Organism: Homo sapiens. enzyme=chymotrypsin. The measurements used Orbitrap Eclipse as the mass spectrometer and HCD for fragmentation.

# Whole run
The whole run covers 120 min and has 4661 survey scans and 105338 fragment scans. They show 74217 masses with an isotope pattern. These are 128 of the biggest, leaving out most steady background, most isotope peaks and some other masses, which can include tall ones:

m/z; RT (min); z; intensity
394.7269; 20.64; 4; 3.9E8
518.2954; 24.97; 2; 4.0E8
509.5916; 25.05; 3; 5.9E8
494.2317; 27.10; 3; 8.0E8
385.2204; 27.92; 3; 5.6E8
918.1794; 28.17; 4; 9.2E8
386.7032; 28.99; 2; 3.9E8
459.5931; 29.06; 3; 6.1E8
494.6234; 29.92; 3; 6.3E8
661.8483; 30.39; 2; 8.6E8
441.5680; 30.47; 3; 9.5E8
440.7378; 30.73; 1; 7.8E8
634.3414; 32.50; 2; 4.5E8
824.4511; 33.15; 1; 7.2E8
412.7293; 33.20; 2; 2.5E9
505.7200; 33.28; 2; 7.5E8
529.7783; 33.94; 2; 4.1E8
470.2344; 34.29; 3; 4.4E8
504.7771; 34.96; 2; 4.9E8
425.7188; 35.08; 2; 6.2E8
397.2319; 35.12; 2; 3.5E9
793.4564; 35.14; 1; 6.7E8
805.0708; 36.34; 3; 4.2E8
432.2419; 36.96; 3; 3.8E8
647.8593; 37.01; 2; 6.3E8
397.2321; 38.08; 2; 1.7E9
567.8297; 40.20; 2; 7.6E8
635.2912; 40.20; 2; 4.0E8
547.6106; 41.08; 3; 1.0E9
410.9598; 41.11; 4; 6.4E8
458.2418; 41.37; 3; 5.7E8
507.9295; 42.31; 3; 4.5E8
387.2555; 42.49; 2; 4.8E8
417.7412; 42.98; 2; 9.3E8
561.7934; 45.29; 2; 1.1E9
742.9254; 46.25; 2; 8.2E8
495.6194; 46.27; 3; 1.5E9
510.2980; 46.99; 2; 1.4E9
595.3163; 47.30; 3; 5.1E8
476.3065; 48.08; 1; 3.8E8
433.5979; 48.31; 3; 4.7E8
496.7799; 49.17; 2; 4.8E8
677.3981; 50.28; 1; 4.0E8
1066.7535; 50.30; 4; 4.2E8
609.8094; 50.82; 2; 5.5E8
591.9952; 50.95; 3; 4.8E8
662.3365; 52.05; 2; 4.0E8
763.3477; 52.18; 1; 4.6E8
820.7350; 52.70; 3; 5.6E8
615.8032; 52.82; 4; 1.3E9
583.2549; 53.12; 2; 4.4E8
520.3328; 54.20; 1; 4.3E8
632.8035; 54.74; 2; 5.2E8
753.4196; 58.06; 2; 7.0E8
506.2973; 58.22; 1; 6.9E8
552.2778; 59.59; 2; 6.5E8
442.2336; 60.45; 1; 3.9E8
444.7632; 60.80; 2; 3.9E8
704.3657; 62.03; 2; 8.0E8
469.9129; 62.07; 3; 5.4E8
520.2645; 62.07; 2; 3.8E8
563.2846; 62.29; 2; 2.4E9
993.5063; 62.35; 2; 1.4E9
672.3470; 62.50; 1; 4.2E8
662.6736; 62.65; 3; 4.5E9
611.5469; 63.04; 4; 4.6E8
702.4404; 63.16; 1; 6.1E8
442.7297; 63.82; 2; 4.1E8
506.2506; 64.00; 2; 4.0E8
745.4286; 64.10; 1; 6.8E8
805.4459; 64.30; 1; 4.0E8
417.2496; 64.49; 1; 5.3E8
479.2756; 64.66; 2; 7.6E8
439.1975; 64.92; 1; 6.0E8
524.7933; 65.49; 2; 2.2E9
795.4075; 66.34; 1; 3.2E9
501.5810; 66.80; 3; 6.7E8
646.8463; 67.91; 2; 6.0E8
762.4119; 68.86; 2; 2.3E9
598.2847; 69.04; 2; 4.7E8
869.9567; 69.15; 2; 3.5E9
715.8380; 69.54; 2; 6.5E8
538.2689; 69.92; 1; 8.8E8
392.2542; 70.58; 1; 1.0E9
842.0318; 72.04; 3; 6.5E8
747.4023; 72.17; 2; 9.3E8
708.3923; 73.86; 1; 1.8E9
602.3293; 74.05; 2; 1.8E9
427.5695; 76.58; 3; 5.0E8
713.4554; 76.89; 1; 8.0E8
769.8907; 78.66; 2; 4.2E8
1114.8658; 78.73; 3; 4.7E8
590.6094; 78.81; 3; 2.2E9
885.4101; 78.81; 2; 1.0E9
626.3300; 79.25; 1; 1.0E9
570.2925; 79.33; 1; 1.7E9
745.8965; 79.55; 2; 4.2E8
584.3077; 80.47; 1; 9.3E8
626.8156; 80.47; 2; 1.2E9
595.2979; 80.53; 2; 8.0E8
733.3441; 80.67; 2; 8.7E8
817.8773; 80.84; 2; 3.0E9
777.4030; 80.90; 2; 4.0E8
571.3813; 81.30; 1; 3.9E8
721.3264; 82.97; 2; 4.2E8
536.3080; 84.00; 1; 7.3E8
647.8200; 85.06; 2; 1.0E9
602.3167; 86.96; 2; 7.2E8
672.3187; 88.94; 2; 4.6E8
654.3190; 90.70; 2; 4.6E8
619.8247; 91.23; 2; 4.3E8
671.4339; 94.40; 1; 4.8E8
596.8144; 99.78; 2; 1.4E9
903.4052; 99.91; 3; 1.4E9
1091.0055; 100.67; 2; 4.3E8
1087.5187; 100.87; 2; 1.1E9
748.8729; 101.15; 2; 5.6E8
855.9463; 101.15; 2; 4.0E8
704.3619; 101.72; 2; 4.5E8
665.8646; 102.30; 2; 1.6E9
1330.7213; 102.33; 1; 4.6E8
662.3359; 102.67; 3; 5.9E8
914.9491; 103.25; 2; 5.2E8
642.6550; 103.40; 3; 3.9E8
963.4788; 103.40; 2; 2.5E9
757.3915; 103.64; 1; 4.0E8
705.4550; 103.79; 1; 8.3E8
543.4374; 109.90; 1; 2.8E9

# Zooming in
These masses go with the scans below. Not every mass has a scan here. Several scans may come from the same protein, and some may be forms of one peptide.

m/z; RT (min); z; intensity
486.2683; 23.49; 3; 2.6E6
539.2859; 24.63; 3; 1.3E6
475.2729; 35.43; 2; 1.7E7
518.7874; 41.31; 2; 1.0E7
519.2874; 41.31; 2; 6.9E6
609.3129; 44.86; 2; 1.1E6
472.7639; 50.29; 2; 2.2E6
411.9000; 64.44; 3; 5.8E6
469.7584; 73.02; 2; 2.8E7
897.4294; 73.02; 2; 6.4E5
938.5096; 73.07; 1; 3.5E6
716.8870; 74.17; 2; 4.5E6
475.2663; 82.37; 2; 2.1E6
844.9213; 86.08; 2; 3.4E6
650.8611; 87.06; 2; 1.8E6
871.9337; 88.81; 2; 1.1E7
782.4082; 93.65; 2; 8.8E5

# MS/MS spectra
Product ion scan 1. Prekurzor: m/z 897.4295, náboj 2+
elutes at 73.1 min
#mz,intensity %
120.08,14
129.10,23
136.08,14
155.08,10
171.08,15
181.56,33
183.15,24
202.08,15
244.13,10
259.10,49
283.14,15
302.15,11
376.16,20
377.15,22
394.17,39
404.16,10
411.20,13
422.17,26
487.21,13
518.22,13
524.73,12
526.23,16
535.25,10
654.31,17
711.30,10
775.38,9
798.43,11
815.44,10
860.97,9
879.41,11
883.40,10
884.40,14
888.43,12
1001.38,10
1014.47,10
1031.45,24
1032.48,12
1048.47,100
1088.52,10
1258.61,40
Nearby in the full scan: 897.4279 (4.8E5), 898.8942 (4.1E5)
Likeliest peptide: SNGYIPIPGQQDKDNF at M+1
Conf.: strong
Also possible: -
What each peak is: 120.08 = immonium F, 136.08 = immonium Y, 155.08 = PG internal, 202.08 = b2, 244.13 = DK internal, 259.10 = b3, 283.14 = PGQ internal, 377.15 = y3-H2O, 394.17 = a4, 404.16 = b4-H2O, 411.20 = PGQQ internal, 422.17 = b4, 487.21 = QDKD internal, 518.22 = b5-NH3, 524.73 = y9++, 526.23 = PGQQD internal, 535.25 = b5, 1031.45 = y9-NH3, 1048.47 = y9, 1258.61 = y11

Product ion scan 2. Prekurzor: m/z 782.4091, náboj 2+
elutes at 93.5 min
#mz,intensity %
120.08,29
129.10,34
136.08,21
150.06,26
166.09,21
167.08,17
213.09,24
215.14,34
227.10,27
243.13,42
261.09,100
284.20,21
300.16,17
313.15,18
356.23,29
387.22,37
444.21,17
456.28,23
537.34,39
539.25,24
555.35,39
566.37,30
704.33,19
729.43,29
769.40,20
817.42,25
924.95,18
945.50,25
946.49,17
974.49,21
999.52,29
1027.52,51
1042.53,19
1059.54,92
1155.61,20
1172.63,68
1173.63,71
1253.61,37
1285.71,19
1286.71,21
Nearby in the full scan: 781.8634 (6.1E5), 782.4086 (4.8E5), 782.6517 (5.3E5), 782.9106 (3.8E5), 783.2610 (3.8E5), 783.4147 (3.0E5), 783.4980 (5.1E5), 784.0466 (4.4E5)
Likeliest peptide: KNLPIYSENIIEM
Conf.: very strong
Also possible: -
What each peak is: 136.08 = immonium Y, 150.06 = y1, 261.09 = y2-H2O, 356.23 = b3, 444.21 = SENI internal, 566.37 = b5, 704.33 = PIYSEN internal, 729.43 = b6, 945.50 = b8, 1042.53 = b9-NH3, 1059.54 = b9, 1155.61 = b10-NH3, 1172.63 = b10, 1173.63 = b10 13C, 1285.71 = b11, 1286.71 = b11 13C

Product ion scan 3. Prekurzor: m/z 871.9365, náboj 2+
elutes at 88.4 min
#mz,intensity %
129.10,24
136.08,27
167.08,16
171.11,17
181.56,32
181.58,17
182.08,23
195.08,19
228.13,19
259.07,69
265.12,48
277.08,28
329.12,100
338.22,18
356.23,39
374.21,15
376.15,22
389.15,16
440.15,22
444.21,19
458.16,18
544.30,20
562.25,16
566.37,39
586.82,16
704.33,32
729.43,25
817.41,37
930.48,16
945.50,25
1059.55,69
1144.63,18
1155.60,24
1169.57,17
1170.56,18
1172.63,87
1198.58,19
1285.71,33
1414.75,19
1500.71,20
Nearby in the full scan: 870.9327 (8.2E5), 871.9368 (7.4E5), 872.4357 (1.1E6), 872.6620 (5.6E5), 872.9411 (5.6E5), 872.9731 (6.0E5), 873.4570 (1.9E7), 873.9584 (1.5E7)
Compared with scan 2, this peptide measures about 179.05 Da heavier. Shared peaks include scan 2's b3, b5, b6, b8, b9, b10 and b11. Shifted by that mass: scan 2's y1 to 329.12 (y2 here).
Likeliest peptide: KNLPIYSENIIEM[Oxidation]Y
Conf.: very strong
Also possible: -
What each peak is: 136.08 = immonium Y, 182.08 = y1, 228.13 = NL internal, 259.07 = EM[Oxidation]-H2O internal, 265.12 = y2-CH4SO, 277.08 = EM[Oxidation] internal, 329.12 = y2, 338.22 = b3-H2O, 356.23 = b3, 374.21 = PIY internal, 440.15 = y3-H2O, 444.21 = SENI internal, 458.16 = y3, 566.37 = b5, 586.82 = b10++, 704.33 = PIYSEN internal, 729.43 = b6, 945.50 = b8, 1059.55 = b9, 1144.63 = a10, 1155.60 = b10-NH3, 1172.63 = b10, 1285.71 = b11, 1414.75 = b12

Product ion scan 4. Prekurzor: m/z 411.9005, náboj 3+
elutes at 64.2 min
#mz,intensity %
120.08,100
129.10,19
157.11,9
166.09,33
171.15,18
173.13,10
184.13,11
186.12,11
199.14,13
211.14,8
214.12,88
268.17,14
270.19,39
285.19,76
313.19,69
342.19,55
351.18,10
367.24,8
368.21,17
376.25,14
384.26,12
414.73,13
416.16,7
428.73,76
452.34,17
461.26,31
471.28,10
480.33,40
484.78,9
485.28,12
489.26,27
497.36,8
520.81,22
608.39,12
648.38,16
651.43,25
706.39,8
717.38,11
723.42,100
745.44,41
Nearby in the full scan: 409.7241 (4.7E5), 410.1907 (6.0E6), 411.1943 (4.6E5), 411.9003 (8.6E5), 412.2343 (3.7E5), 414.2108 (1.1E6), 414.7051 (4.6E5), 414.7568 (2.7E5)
Likeliest peptide: RQGFPNRIVF
Conf.: very strong
Also possible: -
What each peak is: 120.08 = immonium F, 166.09 = y1, 342.19 = b3, 368.21 = PNR internal, 428.73 = b7++, 461.26 = a4, 485.28 = b8++, 489.26 = b4, 648.38 = y5, 745.44 = y6

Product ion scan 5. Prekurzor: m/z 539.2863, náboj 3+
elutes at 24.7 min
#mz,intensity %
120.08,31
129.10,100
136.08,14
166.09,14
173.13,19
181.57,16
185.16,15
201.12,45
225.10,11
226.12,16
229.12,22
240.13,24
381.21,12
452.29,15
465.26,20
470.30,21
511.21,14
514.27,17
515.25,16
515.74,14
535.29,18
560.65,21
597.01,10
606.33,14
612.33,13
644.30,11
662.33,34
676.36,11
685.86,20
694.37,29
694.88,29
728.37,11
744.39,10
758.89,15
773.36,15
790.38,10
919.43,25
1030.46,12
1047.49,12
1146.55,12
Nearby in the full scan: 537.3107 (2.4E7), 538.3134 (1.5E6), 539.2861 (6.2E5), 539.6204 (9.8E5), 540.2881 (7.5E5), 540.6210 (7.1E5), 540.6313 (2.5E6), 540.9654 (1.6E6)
Likeliest peptide: VEKLVQEQGSHSKF
Conf.: very strong
Also possible: -
What each peak is: 120.08 = immonium F, 166.09 = y1, 201.12 = a2, 225.10 = SH internal, 229.12 = b2, 381.21 = y3, 452.29 = b4-H2O, 470.30 = b4, 515.25 = y9-H2O++, 515.74 = y9-NH3++, 644.30 = y6-H2O, 662.33 = y6, 685.86 = y12-NH3++, 694.37 = y12++, 694.88 = y12++ 13C, 758.89 = y13++, 773.36 = y7-NH3, 790.38 = y7, 919.43 = y8, 1030.46 = y9-NH3, 1047.49 = y9, 1146.55 = y10

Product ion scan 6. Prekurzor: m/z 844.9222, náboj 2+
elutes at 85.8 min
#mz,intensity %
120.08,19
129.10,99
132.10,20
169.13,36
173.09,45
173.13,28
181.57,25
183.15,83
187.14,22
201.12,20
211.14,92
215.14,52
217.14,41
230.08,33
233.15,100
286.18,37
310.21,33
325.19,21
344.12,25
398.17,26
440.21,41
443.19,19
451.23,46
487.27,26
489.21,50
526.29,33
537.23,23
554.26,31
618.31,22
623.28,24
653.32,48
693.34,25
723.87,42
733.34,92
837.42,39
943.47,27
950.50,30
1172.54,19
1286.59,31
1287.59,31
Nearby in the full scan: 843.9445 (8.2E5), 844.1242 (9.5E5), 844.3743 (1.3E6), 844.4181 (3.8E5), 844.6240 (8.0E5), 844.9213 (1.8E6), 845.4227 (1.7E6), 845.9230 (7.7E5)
Likeliest peptide: LMKNMDPLNDNVATL
Conf.: very strong
Also possible: -
What each peak is: 132.10 = y1, 215.14 = y2-H2O, 217.14 = a2, 233.15 = y2, 286.18 = y3-H2O, 325.19 = PLN internal, 344.12 = NDN internal, 440.21 = DPLN internal, 443.19 = NDNV internal, 487.27 = b4, 489.21 = KNMD internal, 554.26 = PLNDN internal, 618.31 = b5, 653.32 = PLNDNV internal, 693.34 = b12++, 733.34 = b6, 943.47 = b8, 1172.54 = b10, 1286.59 = b11, 1287.59 = b11 13C

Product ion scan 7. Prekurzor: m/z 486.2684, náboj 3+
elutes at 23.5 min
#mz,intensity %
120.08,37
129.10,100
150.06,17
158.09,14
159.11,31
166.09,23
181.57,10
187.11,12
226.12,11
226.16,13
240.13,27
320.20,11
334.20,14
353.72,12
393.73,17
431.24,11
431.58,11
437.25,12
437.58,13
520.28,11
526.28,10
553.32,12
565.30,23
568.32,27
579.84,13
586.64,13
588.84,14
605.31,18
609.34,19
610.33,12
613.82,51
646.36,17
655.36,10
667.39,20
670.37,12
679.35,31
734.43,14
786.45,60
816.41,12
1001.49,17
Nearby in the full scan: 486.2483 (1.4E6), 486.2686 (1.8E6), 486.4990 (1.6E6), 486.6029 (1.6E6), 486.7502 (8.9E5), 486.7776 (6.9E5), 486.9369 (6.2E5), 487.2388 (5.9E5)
Likeliest peptide: [Gln->pyro-Glu]-QKPRQLKDKADF
Conf.: strong
Also possible: -
What each peak is: 120.08 = immonium F, 166.09 = y1, 240.13 = b2, 553.32 = b9++, 579.84 = b10-H2O++, 588.84 = b10++, 609.34 = y10++, 646.36 = b11++, 734.43 = b6
Probable co-eluting peptide: NAC[Carbamidomethyl]EKLPKANHNNIRY [z=4] - 565.30 = y4, 679.35 = y5, 816.41 = y6, 1001.49 = y8

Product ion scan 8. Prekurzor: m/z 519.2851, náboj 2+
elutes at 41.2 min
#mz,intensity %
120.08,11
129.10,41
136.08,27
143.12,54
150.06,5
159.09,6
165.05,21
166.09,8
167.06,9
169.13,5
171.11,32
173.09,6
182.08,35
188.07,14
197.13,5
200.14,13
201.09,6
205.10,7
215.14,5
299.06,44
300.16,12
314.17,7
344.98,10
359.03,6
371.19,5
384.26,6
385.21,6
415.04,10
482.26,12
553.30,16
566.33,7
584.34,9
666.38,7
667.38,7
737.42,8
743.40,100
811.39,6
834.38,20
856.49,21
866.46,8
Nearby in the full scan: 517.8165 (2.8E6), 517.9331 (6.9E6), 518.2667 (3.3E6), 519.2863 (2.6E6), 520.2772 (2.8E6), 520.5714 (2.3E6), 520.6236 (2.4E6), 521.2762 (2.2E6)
Likeliest peptide: AVEALAKATY at M+1
Conf.: strong
Also possible: -
What each peak is: 136.08 = immonium Y, 143.12 = a2, 171.11 = b2, 182.08 = y1, 300.16 = b3, 314.17 = EAL internal, 371.19 = b4, 384.26 = ALAK internal, 385.21 = EALA internal, 482.26 = y4, 553.30 = y5, 666.38 = y6, 667.38 = y6 13C, 737.42 = y7, 866.46 = y8

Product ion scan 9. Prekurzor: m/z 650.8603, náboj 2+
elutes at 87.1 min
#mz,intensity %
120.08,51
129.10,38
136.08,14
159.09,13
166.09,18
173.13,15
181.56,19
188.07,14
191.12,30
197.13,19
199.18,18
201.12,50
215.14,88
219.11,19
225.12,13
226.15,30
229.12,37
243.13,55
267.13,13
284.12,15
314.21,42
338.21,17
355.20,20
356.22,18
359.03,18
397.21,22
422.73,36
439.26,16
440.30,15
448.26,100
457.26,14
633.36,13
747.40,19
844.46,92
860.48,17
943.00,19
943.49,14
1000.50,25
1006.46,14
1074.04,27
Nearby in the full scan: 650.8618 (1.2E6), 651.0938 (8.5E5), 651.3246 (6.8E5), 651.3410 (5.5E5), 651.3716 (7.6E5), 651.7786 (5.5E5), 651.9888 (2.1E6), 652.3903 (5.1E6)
Likeliest peptide: EILTPN[Deamidated]AIPKGF
Conf.: moderate
Also possible: -
What each peak is: 120.08 = immonium F, 166.09 = y1, 215.14 = a2, 225.12 = b2-H2O, 226.15 = PK internal, 243.13 = b2, 284.12 = PN[Deamidated]A internal, 338.21 = b3-H2O, 356.22 = b3, 397.21 = PN[Deamidated]AI internal, 422.73 = y8++, 439.26 = b4-H2O, 448.26 = y4, 457.26 = b4, 747.40 = y7, 844.46 = y8

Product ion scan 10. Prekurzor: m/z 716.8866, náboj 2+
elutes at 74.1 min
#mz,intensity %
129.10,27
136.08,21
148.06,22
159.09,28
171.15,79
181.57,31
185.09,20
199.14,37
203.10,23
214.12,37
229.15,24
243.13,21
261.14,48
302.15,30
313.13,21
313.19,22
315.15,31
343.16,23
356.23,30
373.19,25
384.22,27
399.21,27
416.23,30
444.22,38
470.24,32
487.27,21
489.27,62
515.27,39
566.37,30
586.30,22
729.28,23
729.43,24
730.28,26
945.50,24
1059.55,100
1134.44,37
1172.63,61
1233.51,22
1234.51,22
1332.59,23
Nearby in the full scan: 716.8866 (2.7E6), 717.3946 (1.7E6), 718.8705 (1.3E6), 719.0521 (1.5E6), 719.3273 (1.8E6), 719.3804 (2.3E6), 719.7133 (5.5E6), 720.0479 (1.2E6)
Relative to scan 2, this peptide measures about 131.04 Da lighter. Shared peaks include scan 2's b3, b5, b6, b8, b9 and b10.
Likeliest peptide: KNLPIYSENIIE
Conf.: very strong
Also possible: -
What each peak is: 136.08 = immonium Y, 148.06 = y1, 243.13 = y2-H2O, 261.14 = y2, 356.23 = b3, 566.37 = b5, 729.43 = b6, 945.50 = b8, 1059.55 = b9, 1172.63 = b10

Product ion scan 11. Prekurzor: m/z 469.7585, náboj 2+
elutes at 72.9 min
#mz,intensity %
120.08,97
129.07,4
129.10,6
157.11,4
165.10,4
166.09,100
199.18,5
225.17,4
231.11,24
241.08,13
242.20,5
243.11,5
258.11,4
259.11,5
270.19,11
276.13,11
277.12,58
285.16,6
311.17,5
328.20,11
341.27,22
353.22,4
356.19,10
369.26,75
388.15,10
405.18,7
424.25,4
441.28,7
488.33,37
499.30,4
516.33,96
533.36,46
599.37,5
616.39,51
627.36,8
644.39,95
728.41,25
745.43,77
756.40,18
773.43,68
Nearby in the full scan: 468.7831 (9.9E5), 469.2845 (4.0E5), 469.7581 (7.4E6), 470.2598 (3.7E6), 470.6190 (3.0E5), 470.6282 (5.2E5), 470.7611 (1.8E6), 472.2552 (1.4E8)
Likeliest peptide: RIVFQEF
Conf.: very strong
Also possible: -
What each peak is: 120.08 = immonium F, 166.09 = y1, 242.20 = a2, 258.11 = QE internal, 270.19 = b2, 276.13 = FQ internal, 277.12 = y2-H2O, 341.27 = a3, 369.26 = b3, 405.18 = y3-H2O, 488.33 = a4, 499.30 = b4-NH3, 516.33 = b4, 616.39 = a5, 627.36 = b5-NH3, 644.39 = b5, 745.43 = a6, 756.40 = b6-NH3, 773.43 = b6

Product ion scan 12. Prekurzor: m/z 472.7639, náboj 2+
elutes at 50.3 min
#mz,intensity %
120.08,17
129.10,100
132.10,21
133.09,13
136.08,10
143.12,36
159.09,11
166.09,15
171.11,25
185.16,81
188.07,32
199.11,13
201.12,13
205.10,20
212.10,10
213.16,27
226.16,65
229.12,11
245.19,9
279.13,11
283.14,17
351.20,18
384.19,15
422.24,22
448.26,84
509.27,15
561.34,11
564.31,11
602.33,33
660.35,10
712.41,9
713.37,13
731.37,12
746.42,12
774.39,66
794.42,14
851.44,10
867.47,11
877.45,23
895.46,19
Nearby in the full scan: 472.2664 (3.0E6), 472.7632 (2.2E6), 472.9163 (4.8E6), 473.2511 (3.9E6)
Likeliest peptide: TPNAIPKGF
Conf.: very strong
Also possible: -
What each peak is: 120.08 = immonium F, 166.09 = y1, 171.11 = a2, 199.11 = b2, 205.10 = y2-H2O, 283.14 = PNA internal, 351.20 = y3, 384.19 = b4, 422.24 = y8++, 448.26 = y4, 561.34 = y5, 746.42 = y7

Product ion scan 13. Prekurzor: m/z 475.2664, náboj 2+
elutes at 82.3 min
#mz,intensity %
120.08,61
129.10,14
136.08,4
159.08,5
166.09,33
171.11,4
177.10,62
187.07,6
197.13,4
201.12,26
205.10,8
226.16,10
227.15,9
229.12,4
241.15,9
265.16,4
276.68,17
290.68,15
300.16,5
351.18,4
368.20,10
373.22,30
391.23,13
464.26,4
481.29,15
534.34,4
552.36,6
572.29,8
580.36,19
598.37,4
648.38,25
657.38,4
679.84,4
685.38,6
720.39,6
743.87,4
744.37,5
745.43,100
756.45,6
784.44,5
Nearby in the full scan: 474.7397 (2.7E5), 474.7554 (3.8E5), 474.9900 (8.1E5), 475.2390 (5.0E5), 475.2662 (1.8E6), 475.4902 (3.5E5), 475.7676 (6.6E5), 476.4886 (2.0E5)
Relative to scan 4, the neutral mass is about 284.16 Da lighter. Shared peaks include that scan's y1, y5 and y6. Moved by the same mass: that scan's b4 to 205.10 (b2 here).
Likeliest peptide: GFPNRIVF
Conf.: very strong
Also possible: -
What each peak is: 120.08 = immonium F, 166.09 = y1, 177.10 = a2, 205.10 = b2, 265.16 = y2, 368.20 = PNR internal, 373.22 = y6++, 481.29 = PNRI internal, 534.34 = y4, 572.29 = b5, 580.36 = PNRIV internal, 648.38 = y5, 657.38 = a6, 685.38 = b6, 745.43 = y6, 756.45 = a7, 784.44 = b7

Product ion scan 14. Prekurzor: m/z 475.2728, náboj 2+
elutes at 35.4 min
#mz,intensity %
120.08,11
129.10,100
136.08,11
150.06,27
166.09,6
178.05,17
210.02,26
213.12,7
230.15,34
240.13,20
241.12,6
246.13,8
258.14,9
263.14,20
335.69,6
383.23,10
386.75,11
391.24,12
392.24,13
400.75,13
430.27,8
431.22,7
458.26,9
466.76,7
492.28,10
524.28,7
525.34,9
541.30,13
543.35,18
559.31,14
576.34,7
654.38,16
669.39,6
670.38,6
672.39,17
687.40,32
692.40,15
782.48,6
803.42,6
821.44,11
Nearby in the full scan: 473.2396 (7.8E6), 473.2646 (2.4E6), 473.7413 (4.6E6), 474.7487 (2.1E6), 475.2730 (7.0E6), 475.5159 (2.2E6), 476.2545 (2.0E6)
Likeliest peptide: KESLTKLM
Conf.: very strong
Also possible: -
What each peak is: 150.06 = y1, 230.15 = a2, 240.13 = b2-H2O, 241.12 = b2-NH3, 258.14 = b2, 263.14 = y2, 335.69 = b6-NH3++, 391.24 = y3, 392.24 = b7-NH3++, 400.75 = b7++, 430.27 = a4, 431.22 = ESLT internal, 458.26 = b4, 466.76 = p-NH3++, 492.28 = y4, 541.30 = b5-H2O, 559.31 = b5, 669.39 = b6-H2O, 670.38 = b6-NH3, 687.40 = b6, 692.40 = y6, 782.48 = b7-H2O, 821.44 = y7

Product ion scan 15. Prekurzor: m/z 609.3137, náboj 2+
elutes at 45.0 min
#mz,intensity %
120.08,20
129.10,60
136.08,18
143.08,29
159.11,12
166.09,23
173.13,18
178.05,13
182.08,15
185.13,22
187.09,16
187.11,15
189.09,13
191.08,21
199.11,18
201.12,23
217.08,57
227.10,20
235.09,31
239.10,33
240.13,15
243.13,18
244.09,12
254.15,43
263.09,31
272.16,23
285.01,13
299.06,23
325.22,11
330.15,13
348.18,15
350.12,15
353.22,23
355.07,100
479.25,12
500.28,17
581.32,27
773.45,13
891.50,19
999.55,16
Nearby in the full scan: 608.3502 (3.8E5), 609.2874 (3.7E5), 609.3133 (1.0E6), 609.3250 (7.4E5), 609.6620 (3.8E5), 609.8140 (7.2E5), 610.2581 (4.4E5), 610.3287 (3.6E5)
Likeliest peptide: SMPENTVAQKL
Conf.: weak
Also possible: -
What each peak is: 191.08 = a2, 500.28 = y9++, 773.45 = y7, 999.55 = y9

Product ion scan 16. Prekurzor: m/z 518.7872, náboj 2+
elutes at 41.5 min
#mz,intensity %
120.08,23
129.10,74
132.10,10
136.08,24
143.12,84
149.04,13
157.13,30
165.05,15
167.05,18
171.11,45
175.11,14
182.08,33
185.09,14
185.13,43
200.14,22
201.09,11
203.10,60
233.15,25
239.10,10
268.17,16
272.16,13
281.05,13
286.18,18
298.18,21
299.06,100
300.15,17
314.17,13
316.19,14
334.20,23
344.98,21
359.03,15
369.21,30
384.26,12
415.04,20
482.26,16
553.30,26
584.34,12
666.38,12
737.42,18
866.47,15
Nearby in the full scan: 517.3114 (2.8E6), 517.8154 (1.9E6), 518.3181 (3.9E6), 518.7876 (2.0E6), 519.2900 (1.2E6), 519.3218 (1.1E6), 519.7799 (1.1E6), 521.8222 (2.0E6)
Likeliest peptide: AVEALAKATY
Conf.: very strong
Also possible: -
What each peak is: 136.08 = immonium Y, 143.12 = a2, 171.11 = b2, 182.08 = y1, 272.16 = a3, 300.15 = b3, 314.17 = EAL internal, 369.21 = y7++, 384.26 = ALAK internal, 482.26 = y4, 553.30 = y5, 666.38 = y6, 737.42 = y7, 866.47 = y8

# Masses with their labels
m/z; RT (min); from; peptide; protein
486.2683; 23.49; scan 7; [Gln->pyro-Glu]-QKPRQLKDKADF; MYH10
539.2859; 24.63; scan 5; VEKLVQEQGSHSKF; MYH10
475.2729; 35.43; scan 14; KESLTKLM; MYH10
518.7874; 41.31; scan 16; AVEALAKATY; MYH10 (or a close relative)
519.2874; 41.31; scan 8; AVEALAKATY at M+1; MYH10 (or a close relative)
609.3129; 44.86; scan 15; SMPENTVAQKL (only a guess); MYH10, if the peptide is right
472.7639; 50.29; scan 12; TPNAIPKGF; MYH10 (or a close relative)
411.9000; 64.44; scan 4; RQGFPNRIVF; MYH10 (or a close relative)
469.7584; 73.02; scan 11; RIVFQEF; MYH10 (or a close relative)
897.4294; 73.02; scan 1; SNGYIPIPGQQDKDNF at M+1; MYH10
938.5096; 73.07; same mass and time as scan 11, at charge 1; RIVFQEF; MYH10 (or a close relative)
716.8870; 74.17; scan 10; KNLPIYSENIIE; MYH10
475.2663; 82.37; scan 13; GFPNRIVF; MYH10 (or a close relative)
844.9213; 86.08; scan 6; LMKNMDPLNDNVATL; MYH10
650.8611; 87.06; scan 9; EILTPN[Deamidated]AIPKGF (uncertain); MYH10 (or a close relative), if the peptide is right
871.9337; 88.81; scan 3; KNLPIYSENIIEM[Oxidation]Y; MYH10
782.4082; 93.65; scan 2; KNLPIYSENIIEM; MYH10

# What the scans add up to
- Scans 1, 2, 3, 4, 5, 6, 7, 8, 10, 11, 12, 13, 14 and 16: 13 peptides of Myosin-10 (MYH10, P35580). These scans cover residues 129-142, 311-326, 420-429, 550-575, 592-606, 658-665, 712-724 and 732-740 of its 1976 residues. 5 of the peptides could also come from a close relative. Scans 9 and 15 may belong here too.